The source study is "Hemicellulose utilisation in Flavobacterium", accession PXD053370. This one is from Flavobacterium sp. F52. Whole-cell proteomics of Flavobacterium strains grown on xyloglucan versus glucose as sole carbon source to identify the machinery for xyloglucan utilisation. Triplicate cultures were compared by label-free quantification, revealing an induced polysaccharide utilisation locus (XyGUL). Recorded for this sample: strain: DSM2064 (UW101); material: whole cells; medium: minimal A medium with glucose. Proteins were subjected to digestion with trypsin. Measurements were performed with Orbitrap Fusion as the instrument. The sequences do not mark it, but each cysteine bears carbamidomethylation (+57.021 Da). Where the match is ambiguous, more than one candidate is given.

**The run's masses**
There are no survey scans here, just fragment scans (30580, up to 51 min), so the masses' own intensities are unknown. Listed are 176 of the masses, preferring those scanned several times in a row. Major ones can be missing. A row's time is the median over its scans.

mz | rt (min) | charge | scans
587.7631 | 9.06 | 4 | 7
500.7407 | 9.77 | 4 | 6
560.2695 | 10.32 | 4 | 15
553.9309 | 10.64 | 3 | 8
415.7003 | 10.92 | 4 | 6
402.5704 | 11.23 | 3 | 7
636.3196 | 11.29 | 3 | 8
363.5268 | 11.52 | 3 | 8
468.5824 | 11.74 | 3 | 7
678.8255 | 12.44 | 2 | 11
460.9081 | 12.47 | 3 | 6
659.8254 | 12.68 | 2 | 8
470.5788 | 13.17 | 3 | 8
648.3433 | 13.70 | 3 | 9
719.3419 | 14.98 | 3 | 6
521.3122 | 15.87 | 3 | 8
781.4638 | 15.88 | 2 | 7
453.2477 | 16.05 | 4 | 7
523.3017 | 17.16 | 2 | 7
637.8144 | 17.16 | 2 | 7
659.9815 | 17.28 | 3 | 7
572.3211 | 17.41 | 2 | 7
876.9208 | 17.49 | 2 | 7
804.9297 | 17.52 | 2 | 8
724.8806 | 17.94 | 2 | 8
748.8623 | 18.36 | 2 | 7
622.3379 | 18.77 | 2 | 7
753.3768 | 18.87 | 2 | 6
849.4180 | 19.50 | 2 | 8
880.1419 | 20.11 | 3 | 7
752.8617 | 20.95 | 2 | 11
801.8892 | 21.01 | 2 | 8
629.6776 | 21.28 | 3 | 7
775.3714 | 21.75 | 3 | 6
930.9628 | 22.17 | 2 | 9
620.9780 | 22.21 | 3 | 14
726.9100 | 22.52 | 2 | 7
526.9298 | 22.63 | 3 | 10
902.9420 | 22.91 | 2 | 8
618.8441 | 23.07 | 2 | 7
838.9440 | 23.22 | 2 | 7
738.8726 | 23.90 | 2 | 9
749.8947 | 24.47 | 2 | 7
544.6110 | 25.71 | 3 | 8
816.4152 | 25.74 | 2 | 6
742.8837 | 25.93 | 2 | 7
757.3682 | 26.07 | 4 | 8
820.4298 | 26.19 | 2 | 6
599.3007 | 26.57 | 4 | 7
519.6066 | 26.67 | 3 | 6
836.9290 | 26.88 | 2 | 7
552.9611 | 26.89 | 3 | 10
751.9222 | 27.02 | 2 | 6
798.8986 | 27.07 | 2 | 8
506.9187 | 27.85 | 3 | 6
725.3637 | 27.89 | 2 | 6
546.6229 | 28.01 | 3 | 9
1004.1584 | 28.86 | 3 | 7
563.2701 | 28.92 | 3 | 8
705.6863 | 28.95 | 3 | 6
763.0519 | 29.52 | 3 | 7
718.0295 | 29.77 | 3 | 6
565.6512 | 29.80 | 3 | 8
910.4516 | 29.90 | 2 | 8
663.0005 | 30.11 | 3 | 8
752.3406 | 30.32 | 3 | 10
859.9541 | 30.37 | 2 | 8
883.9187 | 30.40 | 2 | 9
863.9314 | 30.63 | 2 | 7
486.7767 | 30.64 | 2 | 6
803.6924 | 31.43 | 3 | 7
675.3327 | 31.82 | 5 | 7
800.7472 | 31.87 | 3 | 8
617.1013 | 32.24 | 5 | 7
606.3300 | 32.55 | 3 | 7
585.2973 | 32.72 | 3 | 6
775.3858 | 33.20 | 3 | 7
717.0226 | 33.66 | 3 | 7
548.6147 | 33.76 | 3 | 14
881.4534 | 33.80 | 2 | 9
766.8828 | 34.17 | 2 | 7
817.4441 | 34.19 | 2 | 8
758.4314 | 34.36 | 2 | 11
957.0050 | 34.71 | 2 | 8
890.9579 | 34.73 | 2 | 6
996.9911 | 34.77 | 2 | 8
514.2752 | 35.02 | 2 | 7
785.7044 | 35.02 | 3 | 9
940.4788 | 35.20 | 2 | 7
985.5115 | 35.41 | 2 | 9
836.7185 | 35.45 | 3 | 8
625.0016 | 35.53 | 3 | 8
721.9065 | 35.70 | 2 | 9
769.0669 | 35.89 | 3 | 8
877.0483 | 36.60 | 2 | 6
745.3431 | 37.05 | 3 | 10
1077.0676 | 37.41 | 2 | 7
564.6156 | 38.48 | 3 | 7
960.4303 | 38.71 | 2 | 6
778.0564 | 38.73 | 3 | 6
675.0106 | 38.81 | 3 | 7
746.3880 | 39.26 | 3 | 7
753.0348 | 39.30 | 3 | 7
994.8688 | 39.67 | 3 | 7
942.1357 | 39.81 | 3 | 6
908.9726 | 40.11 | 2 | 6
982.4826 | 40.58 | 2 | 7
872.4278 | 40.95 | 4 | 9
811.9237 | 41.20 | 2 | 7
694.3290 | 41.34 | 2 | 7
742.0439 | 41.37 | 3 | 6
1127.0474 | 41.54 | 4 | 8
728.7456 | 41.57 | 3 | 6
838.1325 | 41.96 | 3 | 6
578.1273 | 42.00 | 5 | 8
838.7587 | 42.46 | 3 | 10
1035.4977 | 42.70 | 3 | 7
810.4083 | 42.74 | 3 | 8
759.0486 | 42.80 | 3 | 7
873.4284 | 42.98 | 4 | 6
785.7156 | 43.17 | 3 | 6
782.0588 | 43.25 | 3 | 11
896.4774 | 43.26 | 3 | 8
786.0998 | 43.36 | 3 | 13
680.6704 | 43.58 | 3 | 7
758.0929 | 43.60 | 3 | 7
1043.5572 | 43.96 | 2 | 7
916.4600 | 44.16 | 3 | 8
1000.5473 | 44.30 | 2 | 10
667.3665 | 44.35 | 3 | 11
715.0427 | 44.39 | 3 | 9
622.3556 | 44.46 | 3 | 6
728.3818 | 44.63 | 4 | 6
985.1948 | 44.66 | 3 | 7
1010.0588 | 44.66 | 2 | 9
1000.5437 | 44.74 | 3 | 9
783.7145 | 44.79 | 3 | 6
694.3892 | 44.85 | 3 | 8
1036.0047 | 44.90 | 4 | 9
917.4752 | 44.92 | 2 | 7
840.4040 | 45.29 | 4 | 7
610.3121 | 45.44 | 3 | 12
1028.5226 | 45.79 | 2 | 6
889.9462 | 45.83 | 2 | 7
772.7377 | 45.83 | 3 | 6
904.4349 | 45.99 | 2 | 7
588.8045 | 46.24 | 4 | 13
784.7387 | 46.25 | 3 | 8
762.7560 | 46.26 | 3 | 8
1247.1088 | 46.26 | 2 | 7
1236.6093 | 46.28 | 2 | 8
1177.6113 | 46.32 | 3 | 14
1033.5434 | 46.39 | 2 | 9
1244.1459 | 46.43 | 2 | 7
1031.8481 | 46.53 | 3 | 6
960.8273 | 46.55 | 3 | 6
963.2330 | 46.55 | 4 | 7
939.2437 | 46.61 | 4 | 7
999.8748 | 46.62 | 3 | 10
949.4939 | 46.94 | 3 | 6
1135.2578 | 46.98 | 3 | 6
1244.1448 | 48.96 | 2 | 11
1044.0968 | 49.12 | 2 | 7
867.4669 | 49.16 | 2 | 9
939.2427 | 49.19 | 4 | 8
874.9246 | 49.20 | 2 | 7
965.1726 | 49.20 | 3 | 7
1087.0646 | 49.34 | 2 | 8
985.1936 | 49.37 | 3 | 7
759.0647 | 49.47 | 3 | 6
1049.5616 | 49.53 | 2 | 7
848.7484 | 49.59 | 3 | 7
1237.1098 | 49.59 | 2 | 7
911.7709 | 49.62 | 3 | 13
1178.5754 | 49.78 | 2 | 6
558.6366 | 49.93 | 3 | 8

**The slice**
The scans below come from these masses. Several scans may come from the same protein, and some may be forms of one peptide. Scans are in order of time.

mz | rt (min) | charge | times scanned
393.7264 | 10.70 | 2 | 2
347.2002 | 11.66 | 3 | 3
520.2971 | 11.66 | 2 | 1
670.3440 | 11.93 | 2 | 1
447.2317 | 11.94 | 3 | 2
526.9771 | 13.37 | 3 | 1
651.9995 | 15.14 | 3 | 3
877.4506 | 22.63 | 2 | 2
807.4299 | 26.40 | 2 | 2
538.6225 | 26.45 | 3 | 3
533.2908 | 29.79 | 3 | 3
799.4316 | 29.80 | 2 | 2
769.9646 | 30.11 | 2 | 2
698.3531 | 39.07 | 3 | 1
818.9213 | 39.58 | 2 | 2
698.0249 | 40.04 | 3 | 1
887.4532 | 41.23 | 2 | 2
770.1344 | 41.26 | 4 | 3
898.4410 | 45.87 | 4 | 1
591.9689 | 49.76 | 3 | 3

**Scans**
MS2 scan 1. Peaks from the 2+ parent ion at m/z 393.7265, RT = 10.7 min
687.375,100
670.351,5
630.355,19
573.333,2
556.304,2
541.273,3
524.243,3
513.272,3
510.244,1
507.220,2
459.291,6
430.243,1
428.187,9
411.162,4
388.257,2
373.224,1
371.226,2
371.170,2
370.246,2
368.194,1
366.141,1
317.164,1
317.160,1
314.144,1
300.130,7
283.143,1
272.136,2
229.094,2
Peak assignments:
388.257 y3
459.291 y4
573.333 y5
630.355 y6
687.375 y7
370.246 y3-H2O
371.226 y3-NH3
556.304 y5-NH3
670.351 y7-NH3
229.094 GGN internal
300.130 GGNA internal
314.144 NAQ internal
Proposed sequence: VGGNAQIK, 99%

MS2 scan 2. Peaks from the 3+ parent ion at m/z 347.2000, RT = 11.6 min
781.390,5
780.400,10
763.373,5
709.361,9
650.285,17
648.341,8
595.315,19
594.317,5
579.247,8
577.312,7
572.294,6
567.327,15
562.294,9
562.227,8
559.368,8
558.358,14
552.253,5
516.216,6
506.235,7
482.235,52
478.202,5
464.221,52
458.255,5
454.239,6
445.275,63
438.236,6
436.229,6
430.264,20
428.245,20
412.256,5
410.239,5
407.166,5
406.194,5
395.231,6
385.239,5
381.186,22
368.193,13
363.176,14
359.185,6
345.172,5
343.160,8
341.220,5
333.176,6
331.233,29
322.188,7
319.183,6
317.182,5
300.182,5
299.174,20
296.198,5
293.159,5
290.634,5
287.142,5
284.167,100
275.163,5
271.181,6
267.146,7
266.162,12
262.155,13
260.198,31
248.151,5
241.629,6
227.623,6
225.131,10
Peak assignments:
260.198 y2
331.233 y3
445.275 y4
558.358 y5
266.162 b2
381.186 b3
482.235 b4
595.315 b5
709.361 b6
780.400 b7
428.245 y4-NH3
248.151 b2-H2O
363.176 b3-H2O
464.221 b4-H2O
577.312 b5-H2O
763.373 b7-NH3
438.236 b8-H2O++
454.239 a4
567.327 a5
412.256 LNAL internal
Proposed sequence: HKDTLNALK, 99%

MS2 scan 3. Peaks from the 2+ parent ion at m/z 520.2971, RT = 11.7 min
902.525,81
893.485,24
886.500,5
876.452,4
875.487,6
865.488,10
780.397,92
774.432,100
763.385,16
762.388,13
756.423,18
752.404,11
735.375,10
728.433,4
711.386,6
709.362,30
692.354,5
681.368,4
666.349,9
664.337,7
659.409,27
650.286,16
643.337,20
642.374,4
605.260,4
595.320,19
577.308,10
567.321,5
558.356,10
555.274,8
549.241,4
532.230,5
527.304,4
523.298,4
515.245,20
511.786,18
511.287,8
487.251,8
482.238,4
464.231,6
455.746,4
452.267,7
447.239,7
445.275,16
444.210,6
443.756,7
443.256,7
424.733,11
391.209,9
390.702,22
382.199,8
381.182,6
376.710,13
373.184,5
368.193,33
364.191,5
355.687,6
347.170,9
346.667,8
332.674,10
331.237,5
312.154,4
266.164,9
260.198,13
Same neutral mass as scan 2, in a different charge state and at about the same time. Shared peaks include that scan's b4, b5, b6, b7, y2, y3, y4 and y5.
Peak assignments:
260.198 y2
331.237 y3
445.275 y4
558.356 y5
659.409 y6
774.432 y7
902.525 y8
266.164 b2
381.182 b3
482.238 b4
595.320 b5
709.362 b6
780.397 b7
390.702 b7++
893.485 b8
447.239 b8++
642.374 y6-NH3
756.423 y7-H2O
443.256 y8-NH3++
464.231 b4-H2O
577.308 b5-H2O
346.667 b6-NH3++
762.388 b7-H2O
763.385 b7-NH3
875.487 b8-H2O
876.452 b8-NH3
567.321 a5
681.368 a6
752.404 a7
865.488 a8
511.287 parent-H2O++
511.786 parent-NH3++
444.210 DTLN internal
443.756 y8-NH3++ isotope
Proposed sequence: HKDTLNALK, 99%

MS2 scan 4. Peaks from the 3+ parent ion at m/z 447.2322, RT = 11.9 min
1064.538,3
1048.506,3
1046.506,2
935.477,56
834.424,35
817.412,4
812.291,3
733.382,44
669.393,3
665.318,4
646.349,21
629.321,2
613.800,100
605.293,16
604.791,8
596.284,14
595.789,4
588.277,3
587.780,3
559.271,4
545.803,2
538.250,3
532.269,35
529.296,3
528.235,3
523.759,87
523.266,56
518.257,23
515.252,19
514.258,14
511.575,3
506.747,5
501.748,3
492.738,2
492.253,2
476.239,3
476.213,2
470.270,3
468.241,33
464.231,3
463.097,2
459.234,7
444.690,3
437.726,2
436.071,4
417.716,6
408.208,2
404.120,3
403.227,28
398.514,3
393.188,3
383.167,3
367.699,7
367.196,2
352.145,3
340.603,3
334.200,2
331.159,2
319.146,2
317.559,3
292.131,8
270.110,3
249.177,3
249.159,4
Peak assignments:
403.227 y3
518.257 y4
646.349 y5
733.382 y6
367.196 y6++
834.424 y7
417.716 y7++
935.477 y8
468.241 y8++
532.269 y9++
613.800 y10++
629.321 y5-NH3
817.412 y7-NH3
459.234 y8-H2O++
1046.506 y9-NH3
523.266 y9-H2O++
523.759 y9-NH3++
604.791 y10-H2O++
605.293 y10-NH3++
249.159 a2
331.159 QTT internal
Proposed sequence: IYQTTSKDVER, 99%

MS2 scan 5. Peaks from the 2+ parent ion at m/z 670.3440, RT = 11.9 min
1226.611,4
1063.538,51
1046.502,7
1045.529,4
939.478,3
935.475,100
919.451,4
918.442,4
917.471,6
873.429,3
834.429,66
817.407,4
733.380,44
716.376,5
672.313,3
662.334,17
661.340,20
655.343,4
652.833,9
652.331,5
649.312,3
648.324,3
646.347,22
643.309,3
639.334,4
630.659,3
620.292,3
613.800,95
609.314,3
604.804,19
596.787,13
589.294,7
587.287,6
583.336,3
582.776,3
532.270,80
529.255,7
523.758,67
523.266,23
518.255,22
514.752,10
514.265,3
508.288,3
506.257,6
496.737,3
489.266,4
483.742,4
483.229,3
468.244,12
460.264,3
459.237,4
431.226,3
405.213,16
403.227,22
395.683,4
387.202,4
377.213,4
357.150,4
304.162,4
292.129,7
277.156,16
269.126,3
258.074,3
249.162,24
Same neutral mass as scan 4, in a different charge state and at about the same time. Shared peaks include scan 4's y4, y5, y6, y7, y8, y8++, y9++ and y10++.
Peak assignments:
304.162 y2
403.227 y3
518.255 y4
646.347 y5
733.380 y6
834.429 y7
935.475 y8
468.244 y8++
1063.538 y9
532.270 y9++
1226.611 y10
613.800 y10++
277.156 b2
405.213 b3
506.257 b4
817.407 y7-NH3
917.471 y8-H2O
918.442 y8-NH3
459.237 y8-H2O++
1045.529 y9-H2O
1046.502 y9-NH3
523.266 y9-H2O++
523.758 y9-NH3++
604.804 y10-H2O++
387.202 b3-H2O
589.294 b5-H2O
919.451 b8-H2O
249.162 a2
377.213 a3
661.340 parent-H2O++
292.129 YQ internal
Proposed sequence: IYQTTSKDVER, 99%

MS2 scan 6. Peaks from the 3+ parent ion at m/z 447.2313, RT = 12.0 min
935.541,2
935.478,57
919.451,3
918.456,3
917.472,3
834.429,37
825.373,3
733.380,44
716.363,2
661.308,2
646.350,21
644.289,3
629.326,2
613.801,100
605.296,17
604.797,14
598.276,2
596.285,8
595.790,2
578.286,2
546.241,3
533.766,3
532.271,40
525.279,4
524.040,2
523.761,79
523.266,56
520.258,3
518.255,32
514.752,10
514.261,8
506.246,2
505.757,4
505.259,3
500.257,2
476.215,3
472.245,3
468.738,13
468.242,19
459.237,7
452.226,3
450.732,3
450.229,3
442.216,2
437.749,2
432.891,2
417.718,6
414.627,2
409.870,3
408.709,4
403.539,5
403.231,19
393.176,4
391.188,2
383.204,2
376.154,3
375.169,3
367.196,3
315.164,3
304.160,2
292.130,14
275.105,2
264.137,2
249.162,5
Same neutral mass as scan 5, at another charge and at about the same time. The peaks in common include scan 5's y4, y5, y6, y7, y8, y8++, y9++ and y10++.
Peak assignments:
304.160 y2
403.231 y3
518.255 y4
646.350 y5
733.380 y6
367.196 y6++
834.429 y7
417.718 y7++
935.478 y8
468.242 y8++
532.271 y9++
613.801 y10++
629.326 y5-NH3
315.164 y5-NH3++
408.709 y7-H2O++
917.472 y8-H2O
918.456 y8-NH3
459.237 y8-H2O++
523.266 y9-H2O++
523.761 y9-NH3++
604.797 y10-H2O++
919.451 b8-H2O
249.162 a2
292.130 YQ internal
393.176 YQT internal
605.296 y10-H2O++ isotope
Proposed sequence: IYQTTSKDVER, 99%

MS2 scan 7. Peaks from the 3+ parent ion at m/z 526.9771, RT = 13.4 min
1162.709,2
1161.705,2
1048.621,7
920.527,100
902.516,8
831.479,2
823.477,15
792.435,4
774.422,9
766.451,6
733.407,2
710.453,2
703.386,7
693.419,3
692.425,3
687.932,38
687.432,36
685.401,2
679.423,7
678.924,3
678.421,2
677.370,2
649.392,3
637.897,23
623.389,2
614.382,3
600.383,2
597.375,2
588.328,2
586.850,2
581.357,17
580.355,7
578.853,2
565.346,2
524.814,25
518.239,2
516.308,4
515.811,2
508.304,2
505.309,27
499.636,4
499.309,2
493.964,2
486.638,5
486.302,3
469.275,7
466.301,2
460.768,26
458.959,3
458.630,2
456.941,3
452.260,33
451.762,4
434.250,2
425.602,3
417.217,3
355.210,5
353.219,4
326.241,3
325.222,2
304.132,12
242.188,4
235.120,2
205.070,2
Peak assignments: no ion series assigned
Proposed sequence: no peptide assigned
Some peaks fit a peptide that may have been co-isolated: GM(ox)VIIKPGSVKPHAK, 3+, precursor 526.64. Ions: b3 304.132, y3 355.210, b4 417.217, y4 452.260, y5 580.355, y6 679.423, y8 823.477, y9 920.527, y10 1048.621, y11 1161.705

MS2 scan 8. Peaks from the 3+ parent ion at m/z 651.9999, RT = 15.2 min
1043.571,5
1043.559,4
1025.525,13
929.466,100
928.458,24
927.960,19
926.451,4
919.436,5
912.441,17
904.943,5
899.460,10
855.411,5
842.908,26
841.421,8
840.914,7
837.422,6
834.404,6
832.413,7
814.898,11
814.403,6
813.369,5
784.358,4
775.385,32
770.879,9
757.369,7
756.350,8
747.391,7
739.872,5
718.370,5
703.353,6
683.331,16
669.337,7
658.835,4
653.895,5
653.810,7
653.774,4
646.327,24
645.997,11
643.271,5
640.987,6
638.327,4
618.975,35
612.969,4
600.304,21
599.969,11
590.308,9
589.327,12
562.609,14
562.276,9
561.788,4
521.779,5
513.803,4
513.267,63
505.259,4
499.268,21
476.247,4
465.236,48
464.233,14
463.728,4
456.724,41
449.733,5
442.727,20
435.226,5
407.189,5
Peak assignments:
476.247 y5
589.327 y6
718.370 y7
832.413 y8
929.466 y9
465.236 y9++
521.779 y10++
590.308 y11++
658.835 y12++
770.879 y14++
814.403 y15++
842.908 y16++
562.276 y16+++
899.460 y17++
599.969 y17+++
927.960 y18++
618.975 y18+++
638.327 b7
775.385 b8
912.441 b9
456.724 b9++
1025.525 b10
513.267 b10++
561.788 b11++
683.331 b13++
739.872 b14++
834.404 y16-NH3++
919.436 y18-NH3++
757.369 b8-H2O
747.391 a8
645.997 parent-H2O+++
646.327 parent-NH3+++
562.609 y16+++ isotope
600.304 y17+++ isotope
814.898 y15++ isotope
928.458 y18++ isotope
Proposed sequence: VGLGSHSHHLPNELSGGQK, 99%

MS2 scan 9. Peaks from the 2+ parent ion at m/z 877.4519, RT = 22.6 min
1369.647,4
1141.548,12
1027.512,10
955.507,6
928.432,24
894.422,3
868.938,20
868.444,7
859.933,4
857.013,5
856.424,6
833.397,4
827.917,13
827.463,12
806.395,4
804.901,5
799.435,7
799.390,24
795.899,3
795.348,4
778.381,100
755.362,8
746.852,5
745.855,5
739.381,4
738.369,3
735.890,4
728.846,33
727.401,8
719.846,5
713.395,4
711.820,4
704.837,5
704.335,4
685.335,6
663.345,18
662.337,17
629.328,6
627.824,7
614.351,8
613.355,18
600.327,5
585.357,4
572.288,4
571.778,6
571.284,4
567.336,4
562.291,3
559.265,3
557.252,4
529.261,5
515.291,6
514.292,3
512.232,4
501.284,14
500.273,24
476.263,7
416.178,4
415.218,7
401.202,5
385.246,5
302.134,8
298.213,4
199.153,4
Peak assignments:
476.263 y4
662.337 y6
799.390 y7
928.432 y8
1027.512 y9
1141.548 y10
571.284 y10++
627.824 y11++
1369.647 y12
685.335 y12++
728.846 y13++
778.381 y14++
827.917 y15++
298.213 b3
385.246 b4
500.273 b5
613.355 b6
727.401 b7
955.507 b9
704.335 b13++
719.846 y13-H2O++
745.855 b14-H2O++
795.899 b15-NH3++
585.357 a6
868.444 parent-H2O++
868.938 parent-NH3++
302.134 VSD internal
401.202 VVSD internal
415.218 VSDI internal
704.837 b13++ isotope
Proposed sequence: VVVSDINVEHGEETVK, 99%

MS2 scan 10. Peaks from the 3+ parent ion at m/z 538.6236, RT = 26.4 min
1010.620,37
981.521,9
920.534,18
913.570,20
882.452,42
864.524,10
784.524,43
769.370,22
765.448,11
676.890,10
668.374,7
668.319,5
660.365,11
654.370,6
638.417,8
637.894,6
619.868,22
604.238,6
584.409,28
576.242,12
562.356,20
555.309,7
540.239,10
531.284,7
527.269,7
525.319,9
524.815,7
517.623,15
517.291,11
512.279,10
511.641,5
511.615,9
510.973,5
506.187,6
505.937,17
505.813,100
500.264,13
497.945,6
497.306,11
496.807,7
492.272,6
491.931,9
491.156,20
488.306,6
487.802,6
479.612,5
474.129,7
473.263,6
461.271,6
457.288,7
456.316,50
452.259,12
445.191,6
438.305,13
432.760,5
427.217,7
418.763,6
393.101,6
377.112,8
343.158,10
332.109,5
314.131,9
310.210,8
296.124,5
Peak assignments:
456.316 y4
584.409 y5
784.524 y7
913.570 y8
457.288 y8++
1010.620 y9
505.813 y9++
562.356 y10++
619.868 y11++
676.890 y12++
491.156 b4
604.238 b5
438.305 y4-H2O
496.807 y9-H2O++
497.306 y9-NH3++
668.374 y12-NH3++
474.129 b4-NH3
540.239 b5-CH4SO
576.242 a5
517.291 parent-CH4SO+++
296.124 PES-H2O internal
310.210 PIV internal
314.131 PES internal
343.158 NDL internal
377.112 M(ox)ND internal
427.217 LPES internal
555.309 PESIK internal
517.623 parent-CH4SO+++ isotope
Proposed sequence: NM(ox)NDLPESIKPIVK, 70%; or NM(ox)NDLPESLKPIVK, 25%

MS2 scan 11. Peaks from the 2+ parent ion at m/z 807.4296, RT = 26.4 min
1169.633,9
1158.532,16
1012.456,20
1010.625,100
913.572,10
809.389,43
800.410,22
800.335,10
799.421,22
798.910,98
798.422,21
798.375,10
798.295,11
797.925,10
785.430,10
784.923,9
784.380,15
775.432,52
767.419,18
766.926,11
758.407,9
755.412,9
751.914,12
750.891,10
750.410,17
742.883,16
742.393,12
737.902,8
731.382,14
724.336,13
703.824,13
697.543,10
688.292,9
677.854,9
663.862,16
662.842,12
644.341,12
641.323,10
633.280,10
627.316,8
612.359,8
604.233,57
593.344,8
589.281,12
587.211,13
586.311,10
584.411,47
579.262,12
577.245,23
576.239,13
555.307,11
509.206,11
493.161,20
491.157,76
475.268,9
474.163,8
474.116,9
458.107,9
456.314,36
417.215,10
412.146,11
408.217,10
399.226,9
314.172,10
Peak assignments:
456.314 y4
584.411 y5
913.572 y8
1010.625 y9
750.410 y13++
491.157 b4
604.233 b5
1158.532 b10
587.211 b5-NH3
1012.456 b9-H2O
775.432 parent-CH4SO++
798.422 parent-H2O++
798.910 parent-NH3++
Proposed sequence: NM(ox)NDLPESIKPIVK, 65%; or NM(ox)NDLPESLKPIVK, 25%

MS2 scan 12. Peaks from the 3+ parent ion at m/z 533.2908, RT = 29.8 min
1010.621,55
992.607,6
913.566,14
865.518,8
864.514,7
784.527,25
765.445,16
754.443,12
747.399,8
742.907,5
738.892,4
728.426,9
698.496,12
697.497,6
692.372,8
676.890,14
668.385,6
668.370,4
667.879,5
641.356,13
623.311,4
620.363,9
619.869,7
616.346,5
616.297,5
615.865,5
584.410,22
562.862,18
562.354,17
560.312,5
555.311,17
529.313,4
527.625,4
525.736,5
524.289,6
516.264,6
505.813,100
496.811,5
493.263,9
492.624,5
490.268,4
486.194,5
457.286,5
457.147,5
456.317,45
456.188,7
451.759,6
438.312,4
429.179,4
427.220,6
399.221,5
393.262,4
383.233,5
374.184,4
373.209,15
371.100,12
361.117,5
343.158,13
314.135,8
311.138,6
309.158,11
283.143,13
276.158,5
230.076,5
Peak assignments:
456.317 y4
584.410 y5
697.497 y6
784.527 y7
913.566 y8
457.286 y8++
1010.621 y9
505.813 y9++
562.354 y10++
619.869 y11++
676.890 y12++
992.607 y9-H2O
496.811 y9-H2O++
667.879 y12-H2O++
457.147 b4-H2O
230.076 ND internal
314.135 PES internal
343.158 NDL internal
361.117 MND internal
427.220 LPES internal
555.311 PESIK internal
668.385 y12-H2O++ isotope
Proposed sequence: NMNDLPESIKPIVK, 70%; or NMNDLPESLKPIVK, 25%

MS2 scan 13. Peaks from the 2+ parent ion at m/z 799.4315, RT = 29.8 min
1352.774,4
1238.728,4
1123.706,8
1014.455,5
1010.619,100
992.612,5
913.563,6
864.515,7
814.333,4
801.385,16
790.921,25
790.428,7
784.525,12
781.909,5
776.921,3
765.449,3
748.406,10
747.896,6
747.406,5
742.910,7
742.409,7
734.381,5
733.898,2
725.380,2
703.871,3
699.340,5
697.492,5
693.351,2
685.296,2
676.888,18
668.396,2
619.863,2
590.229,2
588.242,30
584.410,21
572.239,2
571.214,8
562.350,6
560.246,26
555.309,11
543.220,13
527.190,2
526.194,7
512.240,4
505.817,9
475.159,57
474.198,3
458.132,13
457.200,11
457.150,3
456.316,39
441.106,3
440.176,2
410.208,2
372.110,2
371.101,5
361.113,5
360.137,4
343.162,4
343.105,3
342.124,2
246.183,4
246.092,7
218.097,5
Peak assignments:
246.183 y2
456.316 y4
584.410 y5
697.492 y6
784.525 y7
913.563 y8
1010.619 y9
505.817 y9++
1123.706 y10
562.350 y10++
1238.728 y11
619.863 y11++
1352.774 y12
676.888 y12++
742.409 y13++
246.092 b2
360.137 b3
475.159 b4
588.242 b5
685.296 b6
814.333 b7
1014.455 b9
992.612 y9-H2O
733.898 y13-NH3++
342.124 b3-H2O
343.105 b3-NH3
457.150 b4-H2O
458.132 b4-NH3
571.214 b5-NH3
218.097 a2
560.246 a5
790.428 parent-H2O++
790.921 parent-NH3++
343.162 NDL internal
361.113 MND internal
474.198 MNDL internal
555.309 PESIK internal
742.910 y13++ isotope
Proposed sequence: NMNDLPESIKPIVK, 70%; or NMNDLPESLKPIVK, 25%

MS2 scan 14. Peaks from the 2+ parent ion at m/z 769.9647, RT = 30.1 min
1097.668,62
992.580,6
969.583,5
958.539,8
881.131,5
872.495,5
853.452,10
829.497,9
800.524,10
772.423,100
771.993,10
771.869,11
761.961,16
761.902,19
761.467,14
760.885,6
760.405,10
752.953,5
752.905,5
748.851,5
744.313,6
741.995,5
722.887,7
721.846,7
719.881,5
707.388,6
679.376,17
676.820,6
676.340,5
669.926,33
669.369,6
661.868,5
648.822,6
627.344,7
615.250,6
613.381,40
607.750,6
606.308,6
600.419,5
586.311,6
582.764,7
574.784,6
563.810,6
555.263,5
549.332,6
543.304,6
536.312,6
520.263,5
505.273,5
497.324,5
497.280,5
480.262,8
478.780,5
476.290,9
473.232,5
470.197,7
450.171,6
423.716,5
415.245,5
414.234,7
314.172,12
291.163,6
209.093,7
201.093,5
Peak assignments:
600.419 y5
800.524 y7
1097.668 y10
549.332 y10++
613.381 y11++
669.926 y12++
314.172 b3
761.467 parent-NH3++
Proposed sequence: AEIKPAEISAILRK, 90%

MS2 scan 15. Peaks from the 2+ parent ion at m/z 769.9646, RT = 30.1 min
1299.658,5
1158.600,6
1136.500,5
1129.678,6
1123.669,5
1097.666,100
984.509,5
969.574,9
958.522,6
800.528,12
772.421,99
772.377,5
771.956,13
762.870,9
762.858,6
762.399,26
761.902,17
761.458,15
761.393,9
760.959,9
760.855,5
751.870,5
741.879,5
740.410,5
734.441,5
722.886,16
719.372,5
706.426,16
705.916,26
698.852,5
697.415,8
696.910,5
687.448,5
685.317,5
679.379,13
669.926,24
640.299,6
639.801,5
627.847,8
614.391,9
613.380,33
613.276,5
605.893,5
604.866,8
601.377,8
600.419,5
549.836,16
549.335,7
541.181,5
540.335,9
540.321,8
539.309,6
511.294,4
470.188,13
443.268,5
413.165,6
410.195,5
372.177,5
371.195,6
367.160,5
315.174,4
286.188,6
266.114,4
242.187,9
Same precursor as scan 14 and at about the same time. Recurring here: scan 14's y5, y7, y10, y10++, y11++ and y12++.
Peak assignments:
600.419 y5
687.448 y6
800.528 y7
1097.666 y10
549.335 y10++
613.380 y11++
669.926 y12++
734.441 y13++
539.309 b5
696.910 b13++
286.188 y2-NH3
540.335 y10-H2O++
604.866 y11-NH3++
760.959 parent-H2O++
761.458 parent-NH3++
697.415 b13++ isotope
Proposed sequence: AEIKPAEISAILRK, 99%

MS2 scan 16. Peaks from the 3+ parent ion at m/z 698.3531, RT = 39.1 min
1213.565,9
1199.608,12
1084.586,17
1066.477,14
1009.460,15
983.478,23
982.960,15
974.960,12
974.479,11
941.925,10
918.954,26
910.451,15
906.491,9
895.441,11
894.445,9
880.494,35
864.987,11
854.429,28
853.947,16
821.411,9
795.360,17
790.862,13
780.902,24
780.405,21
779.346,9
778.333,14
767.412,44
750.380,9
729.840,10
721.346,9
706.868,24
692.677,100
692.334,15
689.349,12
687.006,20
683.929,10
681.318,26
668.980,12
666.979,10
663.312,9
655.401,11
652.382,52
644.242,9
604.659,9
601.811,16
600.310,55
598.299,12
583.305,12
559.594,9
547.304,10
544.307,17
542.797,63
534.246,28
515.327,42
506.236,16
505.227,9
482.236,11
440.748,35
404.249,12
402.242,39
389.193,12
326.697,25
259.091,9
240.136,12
Peak assignments:
402.242 y3
515.327 y4
652.382 y5
326.697 y5++
767.412 y6
880.494 y7
440.748 y7++
1084.586 y9
542.797 y9++
1199.608 y10
600.310 y10++
706.868 y12++
780.405 y13++
853.947 y14++
982.960 y16++
534.246 b4
681.318 b5
795.360 b6
894.445 b7
1009.460 b8
505.227 b8++
1066.477 b9
1213.565 b10
721.346 b12++
910.451 b15++
750.380 y6-NH3
974.479 y16-NH3++
240.136 b2-H2O
663.312 b5-H2O
778.333 b6-NH3
692.677 parent-NH3+++
259.091 EE internal
780.902 y13++ isotope
Proposed sequence: KEEFFNVN(deam)GFIDHIQVR, 99%

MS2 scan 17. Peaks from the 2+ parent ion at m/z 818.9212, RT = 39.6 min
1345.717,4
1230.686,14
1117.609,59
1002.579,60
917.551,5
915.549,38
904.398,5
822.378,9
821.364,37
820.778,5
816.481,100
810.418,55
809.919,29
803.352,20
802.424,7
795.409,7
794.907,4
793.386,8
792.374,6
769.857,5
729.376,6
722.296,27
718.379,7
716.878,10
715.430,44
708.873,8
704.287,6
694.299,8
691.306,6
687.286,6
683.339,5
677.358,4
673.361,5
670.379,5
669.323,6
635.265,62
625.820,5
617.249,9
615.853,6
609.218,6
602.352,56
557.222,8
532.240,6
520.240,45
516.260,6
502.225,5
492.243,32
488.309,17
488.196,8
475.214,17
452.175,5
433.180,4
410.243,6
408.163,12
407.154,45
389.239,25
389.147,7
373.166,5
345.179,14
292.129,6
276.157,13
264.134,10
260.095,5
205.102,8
Peak assignments:
276.157 y2
389.239 y3
488.309 y4
602.352 y5
715.430 y6
816.481 y7
915.549 y8
1002.579 y9
1117.609 y10
1230.686 y11
615.853 y11++
1345.717 y12
673.361 y12++
716.878 y13++
292.129 b3
407.154 b4
520.240 b5
635.265 b6
722.296 b7
821.364 b8
389.147 b4-H2O
502.225 b5-H2O
617.249 b6-H2O
704.287 b7-H2O
803.352 b8-H2O
904.398 b9-H2O
264.134 a3
492.243 a5
694.299 a7
809.919 parent-H2O++
810.418 parent-NH3++
Proposed sequence: FGSDLDSVTLNVIEK, 99%

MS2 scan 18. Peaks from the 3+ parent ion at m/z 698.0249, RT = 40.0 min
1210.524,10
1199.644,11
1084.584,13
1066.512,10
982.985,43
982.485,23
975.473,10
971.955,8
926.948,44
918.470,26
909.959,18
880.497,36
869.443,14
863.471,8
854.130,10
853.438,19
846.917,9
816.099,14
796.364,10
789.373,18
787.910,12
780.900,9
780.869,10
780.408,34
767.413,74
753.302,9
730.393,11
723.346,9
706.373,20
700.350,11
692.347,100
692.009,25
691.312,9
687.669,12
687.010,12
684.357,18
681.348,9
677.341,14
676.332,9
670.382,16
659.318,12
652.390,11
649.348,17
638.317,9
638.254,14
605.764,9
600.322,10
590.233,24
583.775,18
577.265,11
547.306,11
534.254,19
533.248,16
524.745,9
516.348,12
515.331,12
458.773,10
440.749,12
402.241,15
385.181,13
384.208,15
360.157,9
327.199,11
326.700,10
Compared with scan 16, this peptide measures about 0.98 Da lighter. Shared peaks include that scan's y3, y4, y5, y5++, y6, y7, y7++ and y9. Moved by the same mass, divided by the ion's charge: scan 16's b15++ to 909.959, y12++ to 706.373, y14++ to 853.438, y16++ to 982.485.
Peak assignments:
402.241 y3
515.331 y4
652.390 y5
326.700 y5++
767.413 y6
384.208 y6++
880.497 y7
440.749 y7++
1084.584 y9
649.348 y11++
706.373 y12++
853.438 y14++
982.485 y16++
534.254 b4
533.248 b9++
789.373 b13++
909.959 b15++
863.471 y7-NH3
524.745 b9-NH3++
780.869 b13-NH3++
692.009 parent-H2O+++
692.347 parent-NH3+++
385.181 NVNG internal
982.985 y16++ isotope
Proposed sequence: KEEFFNVNGFIDHIQVR, 99%

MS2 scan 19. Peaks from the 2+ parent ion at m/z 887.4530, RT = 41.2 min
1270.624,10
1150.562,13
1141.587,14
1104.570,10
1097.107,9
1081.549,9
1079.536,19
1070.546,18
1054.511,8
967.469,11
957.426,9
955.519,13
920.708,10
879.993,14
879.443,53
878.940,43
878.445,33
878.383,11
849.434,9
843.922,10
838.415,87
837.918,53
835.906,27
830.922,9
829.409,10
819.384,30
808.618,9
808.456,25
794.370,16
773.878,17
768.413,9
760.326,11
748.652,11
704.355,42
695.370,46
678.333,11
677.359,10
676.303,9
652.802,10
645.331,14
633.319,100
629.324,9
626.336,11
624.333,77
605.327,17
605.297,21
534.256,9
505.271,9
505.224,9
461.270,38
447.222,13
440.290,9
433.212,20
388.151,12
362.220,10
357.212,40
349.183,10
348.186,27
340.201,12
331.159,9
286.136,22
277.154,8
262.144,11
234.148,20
Peak assignments:
348.186 y3
461.270 y4
624.333 y5
695.370 y6
808.456 y7
955.519 y8
1070.546 y9
1141.587 y10
1270.624 y11
773.878 y13++
837.918 y14++
357.212 b3
633.319 b5
704.355 b6
819.384 b7
1079.536 b9
1150.562 b10
331.159 y3-NH3
677.359 y6-H2O
829.409 y14-NH3++
605.327 a5
878.445 parent-H2O++
878.940 parent-NH3++
277.154 YL internal
447.222 ADFI internal
534.256 KEFE internal
838.415 y14++ isotope
879.443 parent-NH3++ isotope
Proposed sequence: VKEFEADFIAYLNSK, 50%; or VKEFEADFLAYLNSK, 50%

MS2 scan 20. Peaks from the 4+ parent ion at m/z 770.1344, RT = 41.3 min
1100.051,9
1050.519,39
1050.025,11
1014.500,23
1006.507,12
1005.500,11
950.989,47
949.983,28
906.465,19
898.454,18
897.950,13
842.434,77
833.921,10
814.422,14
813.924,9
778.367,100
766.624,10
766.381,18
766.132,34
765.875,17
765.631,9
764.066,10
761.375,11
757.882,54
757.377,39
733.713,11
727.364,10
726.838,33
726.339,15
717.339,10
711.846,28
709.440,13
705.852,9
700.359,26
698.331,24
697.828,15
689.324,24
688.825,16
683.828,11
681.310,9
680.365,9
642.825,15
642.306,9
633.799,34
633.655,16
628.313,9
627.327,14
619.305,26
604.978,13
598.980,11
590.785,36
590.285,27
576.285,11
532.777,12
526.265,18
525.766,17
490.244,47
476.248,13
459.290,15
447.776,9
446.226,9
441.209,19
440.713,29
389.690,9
Peak assignments:
459.290 y4
709.440 y6
700.359 y12++
757.377 y13++
813.924 y14++
842.434 y15++
906.465 y16++
949.983 y17++
633.655 y17+++
1014.500 y18++
1050.025 y19++
440.713 b8++
490.244 b9++
1050.519 b10
525.766 b10++
590.285 b11++
633.799 b12++
697.828 b13++
726.339 b14++
833.921 y15-NH3++
897.950 y16-NH3++
1005.500 y18-H2O++
688.825 b13-H2O++
689.324 b13-NH3++
717.339 b14-H2O++
765.631 parent-H2O++++
765.875 parent-NH3++++
526.265 b10++ isotope
590.785 b11++ isotope
698.331 b13++ isotope
757.882 y13++ isotope
766.132 parent-NH3++++ isotope
766.381 parent-NH3++++ 2nd isotope
814.422 y14++ isotope
898.454 y16-NH3++ isotope
Proposed sequence: DAKEHLADVAESQGINFEDDALHIIAQK, 90%

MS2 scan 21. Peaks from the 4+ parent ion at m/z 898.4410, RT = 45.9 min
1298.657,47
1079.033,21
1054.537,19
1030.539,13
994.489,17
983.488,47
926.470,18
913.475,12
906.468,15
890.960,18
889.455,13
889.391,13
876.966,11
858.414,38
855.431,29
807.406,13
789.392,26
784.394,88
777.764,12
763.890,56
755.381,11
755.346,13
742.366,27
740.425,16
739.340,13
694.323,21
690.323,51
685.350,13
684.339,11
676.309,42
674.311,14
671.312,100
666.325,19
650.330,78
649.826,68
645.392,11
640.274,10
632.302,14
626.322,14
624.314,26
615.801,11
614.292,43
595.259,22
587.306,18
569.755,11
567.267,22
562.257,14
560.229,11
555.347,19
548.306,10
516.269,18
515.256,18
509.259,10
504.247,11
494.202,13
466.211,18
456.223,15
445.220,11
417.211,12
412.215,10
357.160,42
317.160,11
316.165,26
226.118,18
Peak assignments:
614.292 y4
671.312 y5
784.394 y6
855.431 y7
926.470 y8
983.488 y9
1054.537 y10
1298.657 y12
649.826 y12++
685.350 y13++
994.489 y18++
494.202 b5
595.259 b6
694.323 b7
807.406 b8
906.468 b9
676.309 b7-H2O
789.392 b8-H2O
1030.539 b11-H2O
466.211 a5
666.325 a7
316.165 APF internal
357.160 PMQ internal
456.223 PMQV internal
515.256 PFAGAA internal
624.314 PAPMQV internal
690.323 PMQVYA internal
650.330 y12++ isotope
Proposed sequence: GAMAYTVIVAANASDPAPMQVYAPFAGAAIGEYFR, 90%

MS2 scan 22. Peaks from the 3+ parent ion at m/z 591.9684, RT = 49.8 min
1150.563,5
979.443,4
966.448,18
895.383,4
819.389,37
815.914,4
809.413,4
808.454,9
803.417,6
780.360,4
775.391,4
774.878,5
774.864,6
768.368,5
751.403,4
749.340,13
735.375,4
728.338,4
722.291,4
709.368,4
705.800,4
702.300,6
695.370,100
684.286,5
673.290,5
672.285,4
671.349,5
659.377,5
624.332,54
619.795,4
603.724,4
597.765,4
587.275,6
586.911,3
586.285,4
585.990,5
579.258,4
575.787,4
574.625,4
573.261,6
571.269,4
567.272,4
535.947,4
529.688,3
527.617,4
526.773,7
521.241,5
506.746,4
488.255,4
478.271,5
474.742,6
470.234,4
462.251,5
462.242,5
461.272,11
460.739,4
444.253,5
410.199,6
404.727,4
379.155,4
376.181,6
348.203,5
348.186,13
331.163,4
Peak assignments:
348.186 y3
461.272 y4
624.332 y5
695.370 y6
808.454 y7
404.727 y7++
478.271 y8++
819.389 b7
410.199 b7++
966.448 b8
1150.563 b10
575.787 b10++
331.163 y3-NH3
444.253 y4-NH3
526.773 y9-H2O++
567.272 b10-NH3++
Proposed sequence: VKEFEADFIAYLNSK, 45%; or VKEFEADFLAYLNSK, 45%

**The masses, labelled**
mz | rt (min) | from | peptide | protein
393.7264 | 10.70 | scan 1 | VGGNAQIK | atpA
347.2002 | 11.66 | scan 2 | HKDTLNALK | atpA
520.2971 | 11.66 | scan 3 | HKDTLNALK | atpA
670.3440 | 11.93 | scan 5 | IYQTTSKDVER | -
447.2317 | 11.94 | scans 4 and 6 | IYQTTSKDVER | -
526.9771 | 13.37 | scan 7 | not assigned | -
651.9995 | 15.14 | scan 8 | VGLGSHSHHLPNELSGGQK | -
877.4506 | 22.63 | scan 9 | VVVSDINVEHGEETVK | -
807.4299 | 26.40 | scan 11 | NM(ox)NDLPESIKPIVK (I or L uncertain) | a variant or close relative of atpA
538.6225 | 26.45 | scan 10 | NM(ox)NDLPESIKPIVK (I or L uncertain) | a variant or close relative of atpA
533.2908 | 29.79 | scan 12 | NMNDLPESIKPIVK (I or L uncertain) | a variant or close relative of atpA
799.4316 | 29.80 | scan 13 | NMNDLPESIKPIVK (I or L uncertain) | a variant or close relative of atpA
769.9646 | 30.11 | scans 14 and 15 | AEIKPAEISAILRK | atpA
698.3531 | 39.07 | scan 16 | KEEFFNVN(deam)GFIDHIQVR | -
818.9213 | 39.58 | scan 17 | FGSDLDSVTLNVIEK | atpA
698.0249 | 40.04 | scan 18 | KEEFFNVNGFIDHIQVR | -
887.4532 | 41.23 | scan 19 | VKEFEADFIAYLNSK (I or L uncertain) | atpA
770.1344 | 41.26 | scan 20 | DAKEHLADVAESQGINFEDDALHIIAQK | -
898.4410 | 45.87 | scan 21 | GAMAYTVIVAANASDPAPMQVYAPFAGAAIGEYFR | atpA
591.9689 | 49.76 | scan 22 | VKEFEADFIAYLNSK (I or L uncertain) | atpA

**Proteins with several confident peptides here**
- Scans 1, 2, 3, 10, 11, 12, 13, 14, 15, 17, 19, 21 and 22: 7 peptides of ATP synthase subunit alpha (atpA, A0A444W1Z4, Flavobacterium anhuiense) or of its close relatives.